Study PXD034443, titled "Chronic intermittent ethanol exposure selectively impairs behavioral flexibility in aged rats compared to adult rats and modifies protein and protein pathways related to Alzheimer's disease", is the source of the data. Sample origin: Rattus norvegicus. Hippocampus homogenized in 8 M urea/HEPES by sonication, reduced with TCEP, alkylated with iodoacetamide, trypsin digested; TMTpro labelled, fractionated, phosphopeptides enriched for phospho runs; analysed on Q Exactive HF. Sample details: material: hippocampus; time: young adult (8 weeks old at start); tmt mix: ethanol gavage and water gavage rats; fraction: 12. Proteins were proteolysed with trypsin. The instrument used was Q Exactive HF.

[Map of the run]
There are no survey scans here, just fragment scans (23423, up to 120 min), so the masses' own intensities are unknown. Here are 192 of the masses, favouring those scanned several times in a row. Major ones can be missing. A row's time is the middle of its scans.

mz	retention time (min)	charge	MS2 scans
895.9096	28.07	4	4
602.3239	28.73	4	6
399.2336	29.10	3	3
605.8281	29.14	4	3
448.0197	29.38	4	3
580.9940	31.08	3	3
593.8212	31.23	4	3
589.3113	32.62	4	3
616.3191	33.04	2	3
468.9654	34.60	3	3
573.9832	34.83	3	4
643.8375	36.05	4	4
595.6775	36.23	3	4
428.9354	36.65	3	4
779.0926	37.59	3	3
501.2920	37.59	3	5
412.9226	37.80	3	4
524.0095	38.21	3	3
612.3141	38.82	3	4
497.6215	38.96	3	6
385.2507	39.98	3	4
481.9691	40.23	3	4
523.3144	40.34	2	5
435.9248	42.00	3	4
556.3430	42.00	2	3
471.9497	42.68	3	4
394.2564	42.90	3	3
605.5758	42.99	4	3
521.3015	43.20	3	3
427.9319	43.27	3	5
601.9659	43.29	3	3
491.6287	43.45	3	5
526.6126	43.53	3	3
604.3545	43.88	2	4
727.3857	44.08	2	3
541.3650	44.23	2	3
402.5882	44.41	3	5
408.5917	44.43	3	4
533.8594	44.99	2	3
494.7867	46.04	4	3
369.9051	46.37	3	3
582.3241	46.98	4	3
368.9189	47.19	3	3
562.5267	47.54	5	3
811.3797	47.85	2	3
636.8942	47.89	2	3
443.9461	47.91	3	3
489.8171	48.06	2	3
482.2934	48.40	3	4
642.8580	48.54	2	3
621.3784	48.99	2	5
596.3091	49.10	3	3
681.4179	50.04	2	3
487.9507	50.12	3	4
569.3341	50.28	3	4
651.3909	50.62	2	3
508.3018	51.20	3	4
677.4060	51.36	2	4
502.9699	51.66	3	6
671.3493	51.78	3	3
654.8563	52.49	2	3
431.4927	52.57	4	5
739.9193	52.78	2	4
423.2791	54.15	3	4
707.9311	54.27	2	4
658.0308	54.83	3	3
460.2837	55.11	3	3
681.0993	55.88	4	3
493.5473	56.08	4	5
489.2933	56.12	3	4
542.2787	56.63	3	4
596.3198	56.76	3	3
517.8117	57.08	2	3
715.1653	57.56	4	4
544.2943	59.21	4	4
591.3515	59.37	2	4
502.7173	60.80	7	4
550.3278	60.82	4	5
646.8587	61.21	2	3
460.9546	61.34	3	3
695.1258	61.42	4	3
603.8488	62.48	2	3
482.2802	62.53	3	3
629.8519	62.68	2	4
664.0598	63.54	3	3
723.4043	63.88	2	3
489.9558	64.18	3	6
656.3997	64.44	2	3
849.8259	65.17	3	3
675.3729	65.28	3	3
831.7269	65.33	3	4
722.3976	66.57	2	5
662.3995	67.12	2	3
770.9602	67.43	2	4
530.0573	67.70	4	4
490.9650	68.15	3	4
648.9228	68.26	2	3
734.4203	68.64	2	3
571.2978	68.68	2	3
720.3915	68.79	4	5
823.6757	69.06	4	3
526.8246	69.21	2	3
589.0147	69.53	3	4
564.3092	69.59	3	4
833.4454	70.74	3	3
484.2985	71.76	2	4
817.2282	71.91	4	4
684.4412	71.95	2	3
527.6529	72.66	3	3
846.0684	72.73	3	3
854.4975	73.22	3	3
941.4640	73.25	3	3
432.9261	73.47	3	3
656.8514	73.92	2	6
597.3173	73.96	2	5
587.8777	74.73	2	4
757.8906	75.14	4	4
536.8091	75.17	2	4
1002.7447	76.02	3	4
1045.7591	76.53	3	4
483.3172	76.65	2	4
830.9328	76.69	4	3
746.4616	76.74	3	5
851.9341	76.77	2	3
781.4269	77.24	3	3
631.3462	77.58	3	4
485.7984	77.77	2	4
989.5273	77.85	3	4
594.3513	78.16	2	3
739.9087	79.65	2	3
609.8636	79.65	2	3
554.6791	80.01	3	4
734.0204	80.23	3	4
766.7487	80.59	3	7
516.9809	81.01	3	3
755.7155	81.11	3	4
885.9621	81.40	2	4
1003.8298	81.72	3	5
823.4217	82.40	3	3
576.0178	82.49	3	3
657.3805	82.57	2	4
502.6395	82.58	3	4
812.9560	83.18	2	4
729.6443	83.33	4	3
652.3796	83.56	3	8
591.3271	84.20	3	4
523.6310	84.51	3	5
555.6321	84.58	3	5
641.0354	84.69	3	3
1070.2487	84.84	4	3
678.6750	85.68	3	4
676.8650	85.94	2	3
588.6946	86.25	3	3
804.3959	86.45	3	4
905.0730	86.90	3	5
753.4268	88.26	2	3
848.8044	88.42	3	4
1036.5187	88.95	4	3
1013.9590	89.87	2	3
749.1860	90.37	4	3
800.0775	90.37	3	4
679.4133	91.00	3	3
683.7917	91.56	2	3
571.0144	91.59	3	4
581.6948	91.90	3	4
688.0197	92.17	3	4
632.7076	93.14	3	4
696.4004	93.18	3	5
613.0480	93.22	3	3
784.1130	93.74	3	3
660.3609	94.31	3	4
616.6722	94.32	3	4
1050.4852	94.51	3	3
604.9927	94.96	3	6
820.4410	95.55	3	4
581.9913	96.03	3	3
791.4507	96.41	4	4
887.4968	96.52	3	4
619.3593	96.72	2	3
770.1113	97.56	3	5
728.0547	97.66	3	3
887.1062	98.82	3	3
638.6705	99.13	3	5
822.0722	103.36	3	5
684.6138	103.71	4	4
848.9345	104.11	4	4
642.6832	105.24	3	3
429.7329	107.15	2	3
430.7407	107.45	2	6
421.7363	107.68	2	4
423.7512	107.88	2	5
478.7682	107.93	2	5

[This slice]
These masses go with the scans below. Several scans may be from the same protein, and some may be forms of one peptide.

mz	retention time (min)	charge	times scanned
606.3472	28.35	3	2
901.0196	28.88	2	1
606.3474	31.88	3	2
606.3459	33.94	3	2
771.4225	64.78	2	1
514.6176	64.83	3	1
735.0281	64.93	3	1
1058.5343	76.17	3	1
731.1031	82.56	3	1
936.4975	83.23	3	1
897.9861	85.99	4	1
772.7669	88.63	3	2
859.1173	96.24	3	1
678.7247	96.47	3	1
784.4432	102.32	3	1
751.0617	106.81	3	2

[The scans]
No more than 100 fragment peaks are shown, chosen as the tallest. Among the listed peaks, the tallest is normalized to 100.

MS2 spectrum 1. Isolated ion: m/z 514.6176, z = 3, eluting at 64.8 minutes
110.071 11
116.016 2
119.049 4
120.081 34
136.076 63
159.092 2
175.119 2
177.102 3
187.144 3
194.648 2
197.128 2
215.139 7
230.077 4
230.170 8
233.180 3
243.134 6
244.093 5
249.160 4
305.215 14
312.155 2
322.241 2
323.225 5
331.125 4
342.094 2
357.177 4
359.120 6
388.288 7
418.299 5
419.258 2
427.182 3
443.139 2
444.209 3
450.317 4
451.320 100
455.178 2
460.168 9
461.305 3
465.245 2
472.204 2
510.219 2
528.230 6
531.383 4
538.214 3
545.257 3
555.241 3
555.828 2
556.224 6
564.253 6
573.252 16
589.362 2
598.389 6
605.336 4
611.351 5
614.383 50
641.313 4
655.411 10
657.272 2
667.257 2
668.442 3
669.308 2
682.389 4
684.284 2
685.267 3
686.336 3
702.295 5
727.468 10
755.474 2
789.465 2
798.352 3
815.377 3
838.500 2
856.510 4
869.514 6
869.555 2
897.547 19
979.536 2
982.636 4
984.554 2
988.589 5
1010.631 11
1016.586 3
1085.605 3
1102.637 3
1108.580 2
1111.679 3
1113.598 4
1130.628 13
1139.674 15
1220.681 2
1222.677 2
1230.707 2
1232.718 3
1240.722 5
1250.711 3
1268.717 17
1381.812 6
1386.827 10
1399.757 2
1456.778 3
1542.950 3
Proposed peptides:
  ITDNELELYK(+304.21): secure, 99%
From: Solute carrier family 12 member 2 (Slc12a2, E9PTX9)
Fragment assignments: 451.320 y1, 136.076 immonium Y, 614.383 y2, 573.252 b5, 305.215 cleaved tag, 727.468 y3, 460.168 internal-TDNE, 215.139 b2, 556.224 b5-NH3, 243.134 internal-EL, 359.120 internal-DNE, 244.093 internal-NE, 856.510 y4, 331.125 internal-TDN, 230.077 internal-DN, 357.177 internal-NEL, 444.209 b4, 686.336 b6, 545.257 a5, 555.241 b5-H2O, 187.144 a2, 798.352 b7-NH3, 815.377 b7, 427.182 b4-NH3, 472.204 internal-DNEL, 197.128 b2-H2O, 669.308 b6-NH3, 838.500 y4-H2O, 312.155 b3-H2O

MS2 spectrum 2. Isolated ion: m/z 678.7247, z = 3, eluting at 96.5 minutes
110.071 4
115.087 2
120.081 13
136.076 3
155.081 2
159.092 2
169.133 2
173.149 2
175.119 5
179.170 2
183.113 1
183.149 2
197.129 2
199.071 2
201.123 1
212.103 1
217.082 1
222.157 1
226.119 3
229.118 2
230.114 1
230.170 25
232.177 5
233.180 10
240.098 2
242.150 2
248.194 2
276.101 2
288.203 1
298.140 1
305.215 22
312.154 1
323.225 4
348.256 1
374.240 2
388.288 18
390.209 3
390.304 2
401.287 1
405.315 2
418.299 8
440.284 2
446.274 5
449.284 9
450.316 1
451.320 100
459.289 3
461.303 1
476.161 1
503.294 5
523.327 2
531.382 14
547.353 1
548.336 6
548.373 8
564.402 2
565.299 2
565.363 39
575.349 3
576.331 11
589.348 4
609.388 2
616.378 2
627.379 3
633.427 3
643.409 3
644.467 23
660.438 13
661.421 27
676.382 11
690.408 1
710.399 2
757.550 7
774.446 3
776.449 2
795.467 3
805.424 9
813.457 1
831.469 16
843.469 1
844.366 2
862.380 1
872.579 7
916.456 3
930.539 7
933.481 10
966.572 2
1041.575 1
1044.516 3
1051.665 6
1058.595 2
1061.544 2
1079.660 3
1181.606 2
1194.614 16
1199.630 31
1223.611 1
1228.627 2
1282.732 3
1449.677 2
Proposed peptides:
  (+304.21)-LLLLDTQQESGMLLR: secure, 99%
From: Pre-rRNA-processing protein TSR1 homolog (Tsr1, D3ZEM8)
Fragment assignments: 644.467 b3, 305.215 cleaved tag, 531.382 b2, 676.382 y6, 933.481 y8, 805.424 y7, 418.299 b1, 872.579 b5, 757.550 b4, 175.119 y1, 589.348 y5, 1044.516 y9-NH3, 916.456 y8-NH3, 1061.544 y9, 390.304 a1, 288.203 y2, 401.287 y3

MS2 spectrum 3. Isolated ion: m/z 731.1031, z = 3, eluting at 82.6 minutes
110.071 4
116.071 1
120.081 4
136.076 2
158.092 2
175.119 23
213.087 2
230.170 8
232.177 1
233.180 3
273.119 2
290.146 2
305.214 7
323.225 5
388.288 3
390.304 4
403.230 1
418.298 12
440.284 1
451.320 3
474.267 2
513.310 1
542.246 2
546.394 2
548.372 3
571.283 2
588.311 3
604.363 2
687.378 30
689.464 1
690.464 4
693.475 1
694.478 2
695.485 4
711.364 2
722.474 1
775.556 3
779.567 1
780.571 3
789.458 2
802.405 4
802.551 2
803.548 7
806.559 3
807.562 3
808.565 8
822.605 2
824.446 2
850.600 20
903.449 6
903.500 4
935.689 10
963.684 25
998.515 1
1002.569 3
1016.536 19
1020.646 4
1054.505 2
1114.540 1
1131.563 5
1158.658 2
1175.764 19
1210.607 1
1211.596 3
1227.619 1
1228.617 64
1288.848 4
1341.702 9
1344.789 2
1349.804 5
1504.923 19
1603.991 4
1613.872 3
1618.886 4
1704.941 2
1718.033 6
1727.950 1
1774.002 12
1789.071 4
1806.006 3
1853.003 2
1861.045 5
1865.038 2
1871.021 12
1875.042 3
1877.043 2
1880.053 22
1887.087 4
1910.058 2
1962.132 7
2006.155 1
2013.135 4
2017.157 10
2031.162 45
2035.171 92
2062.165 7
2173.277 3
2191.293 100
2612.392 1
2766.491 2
Proposed peptides:
  (+304.21)-IK(+304.21)IPDLTDVNAIDR: secure, 99%
From: Gamma-aminobutyric acid receptor subunit beta-3 (Gabrb3, P63079)
Fragment assignments: 2191.293 p, 1228.617 y11, 687.378 y6, 963.684 b3, 175.119 y1, 850.600 b2, 1016.536 y9, 1504.923 b8, 1175.764 b5, 1774.002 y13, 418.298 b1, 935.689 a3, 1341.702 y12, 305.214 cleaved tag, 1718.033 b10, 903.449 y8, 1131.563 y10, 802.405 y7, 390.304 a1, 1789.071 b11, 1288.848 b6, 1603.991 b9, 588.311 y5, 1211.596 y11-NH3, 822.605 a2, 546.394 internal-K(+304.21)I, 273.119 y2-NH3, 158.092 y1-NH3, 290.146 y2, 571.283 y5-NH3, 542.246 internal-PDLTD, 474.267 y4, 213.087 internal-PD, 1114.540 y10-NH3, 1210.607 y11-H2O, 403.230 y3

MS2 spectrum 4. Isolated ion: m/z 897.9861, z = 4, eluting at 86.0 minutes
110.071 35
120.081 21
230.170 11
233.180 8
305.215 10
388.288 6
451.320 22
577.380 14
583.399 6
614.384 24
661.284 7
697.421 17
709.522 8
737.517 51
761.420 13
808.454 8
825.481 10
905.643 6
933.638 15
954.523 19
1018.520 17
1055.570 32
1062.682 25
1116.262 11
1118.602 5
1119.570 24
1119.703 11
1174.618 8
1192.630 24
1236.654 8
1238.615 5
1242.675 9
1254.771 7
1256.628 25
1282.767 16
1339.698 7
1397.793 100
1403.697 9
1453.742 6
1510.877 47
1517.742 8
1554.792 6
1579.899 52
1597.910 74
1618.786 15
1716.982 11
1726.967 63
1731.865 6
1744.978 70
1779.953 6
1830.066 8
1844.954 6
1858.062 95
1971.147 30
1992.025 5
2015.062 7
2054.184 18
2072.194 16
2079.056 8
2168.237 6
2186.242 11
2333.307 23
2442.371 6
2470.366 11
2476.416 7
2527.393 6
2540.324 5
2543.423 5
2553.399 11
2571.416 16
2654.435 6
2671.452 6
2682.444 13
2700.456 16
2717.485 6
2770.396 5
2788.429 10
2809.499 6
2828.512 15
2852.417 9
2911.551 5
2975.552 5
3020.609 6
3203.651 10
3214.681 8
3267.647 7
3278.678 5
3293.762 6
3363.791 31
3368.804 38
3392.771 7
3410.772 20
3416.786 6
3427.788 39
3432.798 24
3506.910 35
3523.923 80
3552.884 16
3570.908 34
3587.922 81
Proposed peptides:
  (+304.21)-K(+304.21)PVEGYDISFLITNFHTEQM(+15.99)YK(+304.21): secure, 99%
From: Actin-related protein 2/3 complex subunit 4 (Arpc4, A0ABK0LGG8)
Fragment assignments: 1397.793 b7, 1858.062 b11, 1597.910 b9, 1744.978 b10, 1726.967 b10-H2O, 1579.899 b9-H2O, 737.517 b1, 1510.877 b8, 110.071 immonium H, 1055.570 y6-CH4SO, 1971.147 b12, 1062.682 b4, 1256.628 y7, 1192.630 y7-CH4SO, 614.384 y2, 1119.570 y6, 2333.307 b15, 451.320 y1, 120.081 immonium F, 954.523 y5-CH4SO, 2054.184 b13-H2O, 1018.520 y5, 697.421 y3-CH4SO, 2571.416 b17, 2700.456 b18, 2072.194 b13, 1282.767 b6, 933.638 b3, 1618.786 y10, 2828.512 b19, 2682.444 b18-H2O, 761.420 y3, 2186.242 b14, 2470.366 b16, 2553.399 b17-H2O, 1716.982 a10, 1119.703 b5, 305.215 cleaved tag, 825.481 y4-CH4SO, 2788.429 y21-CH4SO, 2852.417 y21, 1403.697 y8, 1517.742 y9, 2079.056 y14, 709.522 a1, 1830.066 a11, 1339.698 y8-CH4SO, 1254.771 a6, 661.284 internal-PVEGYD, 2015.062 y14-CH4SO, 1453.742 y9-CH4SO, 1554.792 y10-CH4SO, 1844.954 y12, 1731.865 y11, 2442.371 a16, 2168.237 b14-H2O, 905.643 a3, 2543.423 a17, 2911.551 b20-CH4SO, 1238.615 y7-H2O, 1992.025 y13, 2975.552 b20

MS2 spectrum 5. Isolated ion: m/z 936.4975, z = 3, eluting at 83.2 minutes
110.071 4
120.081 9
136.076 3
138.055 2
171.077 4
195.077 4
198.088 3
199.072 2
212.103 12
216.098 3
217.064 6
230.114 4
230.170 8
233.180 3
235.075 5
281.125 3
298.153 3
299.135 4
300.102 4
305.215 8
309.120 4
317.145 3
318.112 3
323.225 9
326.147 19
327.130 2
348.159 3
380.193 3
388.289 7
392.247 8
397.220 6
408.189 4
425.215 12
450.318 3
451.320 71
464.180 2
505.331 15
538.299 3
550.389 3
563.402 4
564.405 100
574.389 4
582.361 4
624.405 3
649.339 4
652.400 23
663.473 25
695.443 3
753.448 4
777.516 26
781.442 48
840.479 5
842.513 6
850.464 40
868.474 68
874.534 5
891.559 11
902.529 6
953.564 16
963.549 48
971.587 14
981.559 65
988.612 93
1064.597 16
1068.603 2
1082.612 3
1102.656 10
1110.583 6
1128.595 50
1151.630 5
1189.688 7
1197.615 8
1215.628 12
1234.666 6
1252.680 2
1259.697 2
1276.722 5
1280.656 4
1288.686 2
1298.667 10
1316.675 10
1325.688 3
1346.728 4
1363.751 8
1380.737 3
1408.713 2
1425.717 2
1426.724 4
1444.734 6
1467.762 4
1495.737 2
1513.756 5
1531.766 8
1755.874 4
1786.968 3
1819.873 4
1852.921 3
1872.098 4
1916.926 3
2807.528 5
Proposed peptides:
  (+304.21)-SLFESIM(+15.99)STQSSSNPNNVLK(+304.21): secure, 99%
From: Phosphoribosylformylglycinamidine synthase (Pfas, D4AB17)
Fragment assignments: 564.405 y2, 988.612 y6, 451.320 y1, 868.474 b5, 981.559 b6, 1128.595 b7, 781.442 b4, 963.549 b6-H2O, 850.464 b5-H2O, 777.516 y4, 663.473 y3, 652.400 b3, 326.147 internal-NPN, 953.564 a6, 1064.597 b7-CH4SO, 505.331 b2, 971.587 y6-NH3, 212.103 internal-NP, 425.215 internal-PNNV, 1215.628 b8, 891.559 y5, 1102.656 y7, 1298.667 b9-H2O, 1316.675 b9, 120.081 immonium F, 305.215 cleaved tag, 392.247 b1, 1363.751 y10, 1197.615 b8-H2O, 1531.766 b11, 1189.688 y8, 1444.734 b10, 217.064 internal-M(+15.99)S-H2O, 1110.583 b7-H2O, 1513.756 b11-H2O, 1276.722 y9, 235.075 internal-M(+15.99)S, 874.534 y5-NH3, 840.479 a5, 1151.630 b8-CH4SO, 1819.873 b14, 1755.874 b14-CH4SO, 299.135 internal-SNP, 753.448 a4, 230.114 internal-TQ, 1467.762 b11-CH4SO, 1426.724 b10-H2O, 1346.728 y10-NH3, 1916.926 b15, 1852.921 b15-CH4SO, 317.145 internal-STQ, 1380.737 b10-CH4SO, 348.159 internal-SIM(+15.99), 216.098 internal-QS, 281.125 internal-SNP-H2O, 624.405 a3, 198.088 internal-QS-H2O, 538.299 internal-PNNVL, 1252.680 b9-CH4SO, 464.180 internal-M(+15.99)STQ, 1259.697 y9-NH3, 1288.686 a9

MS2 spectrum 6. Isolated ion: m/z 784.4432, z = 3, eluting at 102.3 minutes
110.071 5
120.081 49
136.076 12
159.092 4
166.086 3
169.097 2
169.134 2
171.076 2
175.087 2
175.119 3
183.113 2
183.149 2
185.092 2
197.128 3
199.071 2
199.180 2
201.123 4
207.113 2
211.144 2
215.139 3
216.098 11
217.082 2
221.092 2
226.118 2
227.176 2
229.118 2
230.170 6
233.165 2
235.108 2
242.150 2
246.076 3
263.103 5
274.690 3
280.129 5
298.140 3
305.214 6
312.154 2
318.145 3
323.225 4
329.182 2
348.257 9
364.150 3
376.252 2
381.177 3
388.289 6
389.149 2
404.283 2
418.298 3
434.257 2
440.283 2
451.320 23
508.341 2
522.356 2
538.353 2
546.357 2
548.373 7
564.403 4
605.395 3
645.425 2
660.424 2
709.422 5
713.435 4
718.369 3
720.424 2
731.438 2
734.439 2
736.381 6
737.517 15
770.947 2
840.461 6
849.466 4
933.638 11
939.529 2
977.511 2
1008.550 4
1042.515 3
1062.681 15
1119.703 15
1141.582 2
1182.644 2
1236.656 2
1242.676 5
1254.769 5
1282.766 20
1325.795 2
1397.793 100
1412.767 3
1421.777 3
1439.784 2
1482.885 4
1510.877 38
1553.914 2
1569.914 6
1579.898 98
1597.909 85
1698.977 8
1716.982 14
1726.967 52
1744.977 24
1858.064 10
Compared with scan 4, the neutral mass is about 1237.61 Da lighter. Recurring here: that scan's b4, b5, b6, b7, b8, b9, b10 and b11. Shifted by that mass: scan 4's y8 to 166.086 (y1 here), y9 to 280.129 (y2 here), y10 to 381.177 (y3 here).
Proposed peptides:
  (+304.21)-K(+304.21)PVEGYDISFLITNF: secure, 99%
From: Actin-related protein 2/3 complex subunit 4 (Arpc4, A0ABK0LGG8)
Fragment assignments: 1397.793 b7, 1579.898 b9-H2O, 1597.909 b9, 1726.967 b10-H2O, 120.081 immonium F, 1510.877 b8, 1744.977 b10, 1282.766 b6, 1062.681 b4, 737.517 b1, 1119.703 b5, 1716.982 a10, 136.076 immonium Y, 933.638 b3, 216.098 internal-TN, 1858.064 b11, 1569.914 a9, 305.214 cleaved tag, 263.103 y2-NH3, 1254.769 a6, 280.129 y2, 201.123 internal-IS, 1482.885 a8, 197.128 internal-PV, 381.177 y3, 166.086 y1, 364.150 y3-NH3, 215.139 internal-IT, 199.180 internal-LI-CO, 221.092 internal-GY, 169.134 internal-PV-CO, 183.113 internal-IS-H2O, 229.118 internal-VE, 235.108 internal-SF, 329.182 internal-ITN, 227.176 internal-LI, 207.113 internal-SF-CO

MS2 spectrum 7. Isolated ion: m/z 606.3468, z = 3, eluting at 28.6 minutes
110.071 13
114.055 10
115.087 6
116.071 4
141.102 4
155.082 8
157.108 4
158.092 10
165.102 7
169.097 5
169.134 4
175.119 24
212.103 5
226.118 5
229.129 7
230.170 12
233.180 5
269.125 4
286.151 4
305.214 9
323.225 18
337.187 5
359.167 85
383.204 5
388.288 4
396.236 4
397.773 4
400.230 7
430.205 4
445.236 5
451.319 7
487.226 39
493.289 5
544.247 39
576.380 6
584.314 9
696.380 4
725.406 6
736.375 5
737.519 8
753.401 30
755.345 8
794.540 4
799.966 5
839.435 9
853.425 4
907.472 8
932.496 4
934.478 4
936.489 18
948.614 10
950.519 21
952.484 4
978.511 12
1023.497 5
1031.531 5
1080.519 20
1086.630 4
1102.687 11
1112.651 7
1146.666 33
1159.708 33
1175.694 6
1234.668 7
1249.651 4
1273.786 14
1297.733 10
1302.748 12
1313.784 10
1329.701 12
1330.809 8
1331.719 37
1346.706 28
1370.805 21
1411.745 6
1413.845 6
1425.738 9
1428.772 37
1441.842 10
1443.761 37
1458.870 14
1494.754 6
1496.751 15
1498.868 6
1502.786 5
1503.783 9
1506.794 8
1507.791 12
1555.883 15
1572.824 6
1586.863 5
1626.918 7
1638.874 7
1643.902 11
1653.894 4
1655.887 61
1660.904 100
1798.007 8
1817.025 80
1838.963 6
Proposed peptides: unassigned

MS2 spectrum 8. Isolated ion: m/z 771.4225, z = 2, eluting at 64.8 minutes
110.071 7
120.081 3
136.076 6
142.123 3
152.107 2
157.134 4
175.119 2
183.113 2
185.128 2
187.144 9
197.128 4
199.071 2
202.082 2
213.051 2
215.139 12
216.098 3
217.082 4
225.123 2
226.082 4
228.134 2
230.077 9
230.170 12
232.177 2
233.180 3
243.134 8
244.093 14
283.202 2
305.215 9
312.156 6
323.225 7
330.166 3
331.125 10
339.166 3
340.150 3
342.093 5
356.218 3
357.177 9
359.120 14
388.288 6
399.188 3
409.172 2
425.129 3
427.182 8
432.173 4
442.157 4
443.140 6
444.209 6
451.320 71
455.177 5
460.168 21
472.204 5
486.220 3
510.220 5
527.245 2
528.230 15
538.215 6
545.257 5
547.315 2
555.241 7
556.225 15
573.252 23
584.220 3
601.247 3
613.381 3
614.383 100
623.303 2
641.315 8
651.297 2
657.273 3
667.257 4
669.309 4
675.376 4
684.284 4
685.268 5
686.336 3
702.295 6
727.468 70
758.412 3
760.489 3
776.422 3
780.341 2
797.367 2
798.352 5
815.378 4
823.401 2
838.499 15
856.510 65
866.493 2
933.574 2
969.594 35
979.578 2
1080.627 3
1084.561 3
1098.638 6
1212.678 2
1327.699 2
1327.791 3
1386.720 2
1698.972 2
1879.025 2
The same neutral mass as scan 1, in a different charge state and at about the same time. Recurring here: scan 1's b4, b5, b6, b7, y1, y2, y3 and y4.
Proposed peptides:
  ITDNELELYK(+304.21): secure, 99%
From: Solute carrier family 12 member 2 (Slc12a2, E9PTX9)
Fragment assignments: 614.383 y2, 451.320 y1, 727.468 y3, 856.510 y4, 969.594 y5, 573.252 b5, 460.168 internal-TDNE, 838.499 y4-H2O, 556.225 b5-NH3, 359.120 internal-DNE, 244.093 internal-NE, 215.139 b2, 331.125 internal-TDN, 305.215 cleaved tag, 187.144 a2, 357.177 internal-NEL, 230.077 internal-DN, 427.182 b4-NH3, 243.134 internal-EL, 555.241 b5-H2O, 136.076 immonium Y, 312.156 b3-H2O, 1098.638 y6, 444.209 b4, 545.257 a5, 472.204 internal-DNEL, 798.352 b7-NH3, 669.309 b6-NH3, 217.082 internal-TD, 815.378 b7, 226.082 internal-NE-H2O, 197.128 b2-H2O, 330.166 b3, 216.098 internal-NE-CO, 1080.627 y6-H2O, 356.218 internal-LEL, 339.166 internal-NEL-H2O, 686.336 b6, 486.220 internal-NELE, 797.367 b7-H2O, 1327.699 y8, 1212.678 y7, 202.082 internal-DN-CO, 225.123 internal-EL-H2O, 199.071 internal-TD-H2O

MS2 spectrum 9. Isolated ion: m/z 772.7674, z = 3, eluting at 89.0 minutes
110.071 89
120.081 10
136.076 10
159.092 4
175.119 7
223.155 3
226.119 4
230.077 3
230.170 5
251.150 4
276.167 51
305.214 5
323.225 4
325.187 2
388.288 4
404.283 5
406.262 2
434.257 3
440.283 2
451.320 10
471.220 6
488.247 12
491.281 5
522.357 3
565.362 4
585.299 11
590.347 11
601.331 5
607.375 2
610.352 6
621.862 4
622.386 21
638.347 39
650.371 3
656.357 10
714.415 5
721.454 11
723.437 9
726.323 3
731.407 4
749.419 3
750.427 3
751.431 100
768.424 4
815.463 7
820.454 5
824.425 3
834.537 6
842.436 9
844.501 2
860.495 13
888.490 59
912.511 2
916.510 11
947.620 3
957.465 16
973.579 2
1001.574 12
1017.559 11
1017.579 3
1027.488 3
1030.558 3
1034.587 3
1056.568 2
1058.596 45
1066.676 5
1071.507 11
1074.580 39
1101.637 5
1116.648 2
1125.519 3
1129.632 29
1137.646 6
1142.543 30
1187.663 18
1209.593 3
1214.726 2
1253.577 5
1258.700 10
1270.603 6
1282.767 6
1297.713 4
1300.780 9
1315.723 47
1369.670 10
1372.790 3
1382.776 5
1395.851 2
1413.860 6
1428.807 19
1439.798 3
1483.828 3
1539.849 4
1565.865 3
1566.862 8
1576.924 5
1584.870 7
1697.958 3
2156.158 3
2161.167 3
Proposed peptides:
  (+304.21)-EGFLHLGALGTTTLLPDTR: secure, 99%
From: Polypeptide N-acetylgalactosaminyltransferase (Galnt17, A0A9K3Y768)
Fragment assignments: 751.431 b4, 110.071 immonium H, 888.490 b5, 276.167 y2, 1315.723 y13, 1058.596 b7, 1074.580 y10, 638.347 b3, 1129.632 b8, 1428.807 y14, 1187.663 y11, 860.495 a5, 488.247 y4, 1001.574 b6, 916.510 y8, 1017.559 y9, 1258.700 y12, 120.081 immonium F, 723.437 a4, 175.119 y1, 1584.870 b13-H2O, 815.463 y7, 471.220 y4-NH3, 610.352 a3, 714.415 y6, 1101.637 a8, 601.331 y5, 491.281 b2, 1382.776 b11-H2O, 305.214 cleaved tag, 1297.713 y13-H2O, 621.862 b9++, 251.150 internal-LH, 434.257 b1, 1565.865 y15, 1483.828 b12-H2O, 223.155 internal-LH-CO, 650.371 b10++, 1697.958 b14-H2O, 406.262 a1, 973.579 a6, 1056.568 y10-H2O

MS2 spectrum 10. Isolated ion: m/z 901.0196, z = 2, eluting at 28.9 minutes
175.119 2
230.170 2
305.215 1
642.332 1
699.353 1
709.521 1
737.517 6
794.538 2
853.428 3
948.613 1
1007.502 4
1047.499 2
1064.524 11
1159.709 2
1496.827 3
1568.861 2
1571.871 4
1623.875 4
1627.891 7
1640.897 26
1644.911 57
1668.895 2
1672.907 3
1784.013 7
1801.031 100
Proposed peptides:
  (+304.21)-K(+304.21)GPGPGGPGGAGGAR: probable, 90%
From: Neurogranin (Nrgn, Q04940)
Fragment assignments: 1801.031 p, 1064.524 y14, 737.517 b1, 1007.502 y13, 853.428 y11, 794.538 b2, 1047.499 y14-NH3, 175.119 y1, 1159.709 b7, 642.332 y8, 948.613 b4, 709.521 a1, 699.353 y9, 305.215 cleaved tag

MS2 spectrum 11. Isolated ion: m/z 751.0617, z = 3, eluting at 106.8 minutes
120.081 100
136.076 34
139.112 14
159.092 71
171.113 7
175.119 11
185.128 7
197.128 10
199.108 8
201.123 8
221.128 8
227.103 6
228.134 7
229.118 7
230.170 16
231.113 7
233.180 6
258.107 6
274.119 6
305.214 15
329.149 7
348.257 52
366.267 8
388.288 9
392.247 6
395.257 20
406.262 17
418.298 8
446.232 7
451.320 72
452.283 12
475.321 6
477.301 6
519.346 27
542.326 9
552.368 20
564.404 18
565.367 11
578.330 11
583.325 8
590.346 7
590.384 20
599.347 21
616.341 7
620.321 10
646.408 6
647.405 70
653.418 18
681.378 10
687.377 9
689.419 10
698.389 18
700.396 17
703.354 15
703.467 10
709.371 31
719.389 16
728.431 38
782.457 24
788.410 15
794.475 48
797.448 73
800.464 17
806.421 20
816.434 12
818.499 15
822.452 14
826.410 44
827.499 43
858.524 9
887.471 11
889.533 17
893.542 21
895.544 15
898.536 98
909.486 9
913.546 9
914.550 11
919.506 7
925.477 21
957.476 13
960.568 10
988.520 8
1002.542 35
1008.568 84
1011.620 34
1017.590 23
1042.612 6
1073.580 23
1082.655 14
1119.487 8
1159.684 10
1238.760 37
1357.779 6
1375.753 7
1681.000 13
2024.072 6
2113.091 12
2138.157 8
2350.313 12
Proposed peptides: no peptide assigned

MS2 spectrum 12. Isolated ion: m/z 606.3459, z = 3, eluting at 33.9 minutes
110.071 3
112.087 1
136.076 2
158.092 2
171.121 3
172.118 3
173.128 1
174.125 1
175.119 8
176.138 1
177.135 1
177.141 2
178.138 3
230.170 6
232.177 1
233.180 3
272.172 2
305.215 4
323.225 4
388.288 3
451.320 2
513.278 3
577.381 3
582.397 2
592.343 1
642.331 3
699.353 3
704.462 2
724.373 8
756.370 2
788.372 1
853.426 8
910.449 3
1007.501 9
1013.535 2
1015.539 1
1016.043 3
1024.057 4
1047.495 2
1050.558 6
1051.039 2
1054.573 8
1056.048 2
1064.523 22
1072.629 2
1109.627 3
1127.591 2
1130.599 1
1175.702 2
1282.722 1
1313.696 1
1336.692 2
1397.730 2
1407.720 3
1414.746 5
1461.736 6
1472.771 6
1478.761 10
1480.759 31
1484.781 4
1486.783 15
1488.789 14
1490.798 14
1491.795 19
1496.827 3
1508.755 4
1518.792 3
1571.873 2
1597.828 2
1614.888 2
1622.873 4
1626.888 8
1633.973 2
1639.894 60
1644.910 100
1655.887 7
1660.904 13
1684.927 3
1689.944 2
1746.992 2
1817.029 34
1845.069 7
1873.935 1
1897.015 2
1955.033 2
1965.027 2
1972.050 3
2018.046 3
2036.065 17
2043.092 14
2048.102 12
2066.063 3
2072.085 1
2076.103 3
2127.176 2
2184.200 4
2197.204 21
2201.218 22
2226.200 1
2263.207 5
Proposed peptides: unknown

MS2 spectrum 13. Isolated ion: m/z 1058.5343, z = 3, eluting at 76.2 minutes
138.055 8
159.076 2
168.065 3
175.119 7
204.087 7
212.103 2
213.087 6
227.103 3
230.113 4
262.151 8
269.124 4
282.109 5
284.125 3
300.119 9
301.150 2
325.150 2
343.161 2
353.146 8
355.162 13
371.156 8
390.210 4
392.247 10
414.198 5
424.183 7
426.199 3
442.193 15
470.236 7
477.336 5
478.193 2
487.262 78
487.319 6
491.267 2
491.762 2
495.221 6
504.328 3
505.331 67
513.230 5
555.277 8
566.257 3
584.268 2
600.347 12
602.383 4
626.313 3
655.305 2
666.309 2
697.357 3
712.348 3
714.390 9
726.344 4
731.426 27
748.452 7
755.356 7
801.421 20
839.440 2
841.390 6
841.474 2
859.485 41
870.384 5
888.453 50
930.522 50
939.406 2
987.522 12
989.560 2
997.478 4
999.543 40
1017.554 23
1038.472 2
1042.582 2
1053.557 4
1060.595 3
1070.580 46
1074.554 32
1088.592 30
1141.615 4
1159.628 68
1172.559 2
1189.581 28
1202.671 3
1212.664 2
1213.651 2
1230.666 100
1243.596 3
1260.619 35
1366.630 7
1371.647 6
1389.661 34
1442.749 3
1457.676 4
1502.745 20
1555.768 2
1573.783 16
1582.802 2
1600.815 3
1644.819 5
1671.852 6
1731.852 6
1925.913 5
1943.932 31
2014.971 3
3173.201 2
Proposed peptides:
  (+304.21)-SIPEQASAAAPDSAALEADSVSSNLPGASR: secure, 99%
From: Vacuolar protein sorting 13 homolog D (Vps13d, A0A8I6GHP9)
Fragment assignments: 1230.666 b10, 487.262 y5, 1159.628 b9, 505.331 b2, 888.453 y9, 930.522 b6, 1070.580 b8-H2O, 859.485 b5, 999.543 b7-H2O, 1260.619 y13, 1389.661 y14, 1074.554 y11, 1943.932 y20, 1088.592 b8, 1189.581 y12, 731.426 b4, 1017.554 b7, 1502.745 y15, 801.421 y8, 1573.783 y16, 442.193 internal-PDSAA, 355.162 internal-PEQ, 987.522 y10, 600.347 y6, 392.247 b1, 300.119 internal-PDS, 714.390 y7, 371.156 internal-APDS, 262.151 y2, 555.277 internal-PDSAAL, 470.236 y5-NH3, 175.119 y1, 1671.852 b15, 213.087 internal-PD, 1731.852 y18, 1371.647 y14-H2O, 487.319 b2-H2O, 513.230 internal-PEQAS, 477.336 a2, 1925.913 y20-H2O, 1644.819 y17, 282.109 internal-PDS-H2O, 1141.615 b9-H2O, 230.113 internal-ASA, 390.210 y4, 602.383 b3, 1600.815 b14, 1202.671 a10, 1060.595 a8, 227.103 internal-PE, 1243.596 y13-NH3, 284.125 internal-APD, 1442.749 b12, 426.199 internal-PEQA, 2014.971 y21, 697.357 y7-NH3, 989.560 a7, 584.268 internal-PEQASA, 159.076 internal-AS, 841.474 b5-H2O, 1582.802 b14-H2O, 212.103 internal-ASA-H2O, 1555.768 y16-H2O, 1172.559 y12-NH3, 301.150 internal-ASAA, 1212.664 b10-H2O

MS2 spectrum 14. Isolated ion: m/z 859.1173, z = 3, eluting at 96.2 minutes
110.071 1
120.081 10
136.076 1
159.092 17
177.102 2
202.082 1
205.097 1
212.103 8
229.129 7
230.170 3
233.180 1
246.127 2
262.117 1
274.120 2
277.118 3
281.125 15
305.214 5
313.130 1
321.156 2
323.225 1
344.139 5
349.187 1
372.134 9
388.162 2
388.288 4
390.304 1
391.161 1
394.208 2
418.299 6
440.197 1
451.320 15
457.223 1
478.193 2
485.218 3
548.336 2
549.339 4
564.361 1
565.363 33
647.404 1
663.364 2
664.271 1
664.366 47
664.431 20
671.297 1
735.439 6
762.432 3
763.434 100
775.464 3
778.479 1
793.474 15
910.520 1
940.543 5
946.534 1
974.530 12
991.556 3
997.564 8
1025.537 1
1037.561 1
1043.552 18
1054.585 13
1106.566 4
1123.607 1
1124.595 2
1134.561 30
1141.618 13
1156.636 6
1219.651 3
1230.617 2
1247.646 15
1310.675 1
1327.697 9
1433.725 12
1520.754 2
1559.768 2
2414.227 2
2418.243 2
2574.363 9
Proposed peptides:
  (+304.21)-LMDVPNC(+57.02)IWSGGFEVNK(+304.21) isolated at M+1: secure, 99%
From: Vacuolar protein sorting 13 homolog D (Vps13d, A0A8I6GHP9)
Fragment assignments: 763.434 b4, 664.366 b3, 565.363 y2, 1134.561 b7, 664.431 y3, 159.092 immonium W, 793.474 y4, 1247.646 b8, 451.320 y1, 1141.618 y8, 1054.585 y7, 1433.725 b9, 974.530 b6, 120.081 immonium F, 372.134 internal-PNC(+57.02), 1327.697 y9, 212.103 internal-PN, 997.564 y6, 418.299 b1, 735.439 a4, 305.214 cleaved tag, 940.543 y5, 1106.566 a7, 549.339 b2, 277.118 internal-FE, 775.464 y4-H2O, 1219.651 a8, 485.218 internal-PNC(+57.02)I, 548.336 y2-NH3, 1230.617 b8-NH3, 177.102 internal-GF-CO, 1124.595 y8-NH3, 274.120 internal-C(+57.02)I, 246.127 internal-C(+57.02)I-CO, 1520.754 b10, 388.162 internal-NC(+57.02)I, 1559.768 b11-H2O, 390.304 a1, 391.161 internal-GGFE, 1037.561 y7-NH3, 262.117 internal-GGF, 1310.675 y9-NH3, 647.404 y3-NH3, 1123.607 y8-H2O, 202.082 internal-SGG, 946.534 a6, 671.297 internal-PNC(+57.02)IW, 205.097 internal-GF

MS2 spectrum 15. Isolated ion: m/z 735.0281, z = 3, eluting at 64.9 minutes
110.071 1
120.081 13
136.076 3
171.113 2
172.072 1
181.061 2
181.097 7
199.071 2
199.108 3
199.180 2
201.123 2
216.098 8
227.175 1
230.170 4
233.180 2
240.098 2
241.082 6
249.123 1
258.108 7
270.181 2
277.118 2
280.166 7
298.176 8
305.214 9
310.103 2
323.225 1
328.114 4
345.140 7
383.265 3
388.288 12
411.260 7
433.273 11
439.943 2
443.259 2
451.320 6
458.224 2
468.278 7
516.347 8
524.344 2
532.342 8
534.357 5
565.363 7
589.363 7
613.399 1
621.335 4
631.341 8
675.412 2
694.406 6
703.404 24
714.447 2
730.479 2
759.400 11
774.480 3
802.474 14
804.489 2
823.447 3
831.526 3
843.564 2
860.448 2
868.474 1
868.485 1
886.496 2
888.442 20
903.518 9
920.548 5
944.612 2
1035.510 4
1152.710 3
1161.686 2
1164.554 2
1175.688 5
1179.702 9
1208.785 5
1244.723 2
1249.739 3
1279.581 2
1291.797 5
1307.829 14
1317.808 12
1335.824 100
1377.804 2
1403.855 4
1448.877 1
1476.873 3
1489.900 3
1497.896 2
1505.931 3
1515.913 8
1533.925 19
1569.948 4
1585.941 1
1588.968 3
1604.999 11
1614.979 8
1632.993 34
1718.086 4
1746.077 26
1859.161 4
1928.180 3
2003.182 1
Proposed peptides:
  (+304.21)-YYQEFEDTEENK(+304.21): probable, 90%
From: ADP-ribosylation factor-like protein 2-binding protein (Arl2bp, Q4V8C5)
Fragment assignments: 888.442 b4, 120.081 immonium F, 759.400 b3, 305.214 cleaved tag, 631.341 b2, 468.278 b1, 565.363 y2, 451.320 y1, 694.406 y3, 1035.510 b5, 136.076 immonium Y, 823.447 y4, 1164.554 b6, 860.448 a4, 1279.581 b7

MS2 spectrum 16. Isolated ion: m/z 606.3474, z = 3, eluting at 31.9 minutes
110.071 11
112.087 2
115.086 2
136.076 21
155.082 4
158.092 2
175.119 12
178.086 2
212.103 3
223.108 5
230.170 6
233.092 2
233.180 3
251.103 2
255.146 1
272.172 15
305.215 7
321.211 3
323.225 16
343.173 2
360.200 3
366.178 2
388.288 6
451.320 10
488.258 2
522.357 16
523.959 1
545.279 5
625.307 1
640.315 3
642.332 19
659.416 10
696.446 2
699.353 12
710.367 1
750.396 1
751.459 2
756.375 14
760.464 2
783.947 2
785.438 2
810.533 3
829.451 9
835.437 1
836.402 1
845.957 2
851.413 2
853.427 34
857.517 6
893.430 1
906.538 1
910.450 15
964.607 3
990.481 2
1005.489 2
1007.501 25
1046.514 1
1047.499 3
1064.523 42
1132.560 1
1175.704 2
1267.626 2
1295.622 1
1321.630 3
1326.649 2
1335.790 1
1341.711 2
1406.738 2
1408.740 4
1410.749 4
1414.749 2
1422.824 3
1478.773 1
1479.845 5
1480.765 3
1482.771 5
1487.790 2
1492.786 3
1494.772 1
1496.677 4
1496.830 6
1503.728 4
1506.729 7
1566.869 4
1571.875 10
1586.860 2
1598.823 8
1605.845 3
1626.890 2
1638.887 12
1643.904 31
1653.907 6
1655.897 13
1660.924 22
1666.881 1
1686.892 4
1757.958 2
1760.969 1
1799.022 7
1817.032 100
Proposed peptides: unassigned

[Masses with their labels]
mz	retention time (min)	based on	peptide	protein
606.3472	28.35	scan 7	not assigned	-
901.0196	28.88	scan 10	(+304.21)-K(+304.21)GPGPGGPGGAGGAR	Nrgn
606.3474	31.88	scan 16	not assigned	-
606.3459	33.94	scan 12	not assigned	-
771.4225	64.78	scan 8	ITDNELELYK(+304.21)	Slc12a2
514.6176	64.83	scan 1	ITDNELELYK(+304.21)	Slc12a2
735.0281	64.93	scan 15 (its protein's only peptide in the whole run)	(+304.21)-YYQEFEDTEENK(+304.21)	Arl2bp (rests on one peptide)
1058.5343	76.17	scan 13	(+304.21)-SIPEQASAAAPDSAALEADSVSSNLPGASR	Vps13d
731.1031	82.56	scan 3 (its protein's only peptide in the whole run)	(+304.21)-IK(+304.21)IPDLTDVNAIDR	Gabrb3 (rests on one peptide)
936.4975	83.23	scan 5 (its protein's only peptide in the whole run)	(+304.21)-SLFESIM(+15.99)STQSSSNPNNVLK(+304.21)	Pfas (rests on one peptide)
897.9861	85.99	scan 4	(+304.21)-K(+304.21)PVEGYDISFLITNFHTEQM(+15.99)YK(+304.21)	Arpc4
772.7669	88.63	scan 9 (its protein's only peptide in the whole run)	(+304.21)-EGFLHLGALGTTTLLPDTR	Galnt17 (rests on one peptide)
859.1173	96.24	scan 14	(+304.21)-LMDVPNC(+57.02)IWSGGFEVNK(+304.21) isolated at M+1	Vps13d
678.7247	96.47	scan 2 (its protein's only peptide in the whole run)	(+304.21)-LLLLDTQQESGMLLR	Tsr1 (rests on one peptide)
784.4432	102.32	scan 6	(+304.21)-K(+304.21)PVEGYDISFLITNF	Arpc4
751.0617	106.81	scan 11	not assigned	-

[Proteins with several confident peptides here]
- Scans 4 and 6: 2 peptides of Actin-related protein 2/3 complex subunit 4 (Arpc4, A0ABK0LGG8). These scans cover residues 106-127 of its 174 residues.
- Scans 13 and 14: 2 peptides of Vacuolar protein sorting 13 homolog D (Vps13d, A0A8I6GHP9). These scans cover residues 2593-2622 and 3459-3475 of its 4390 residues.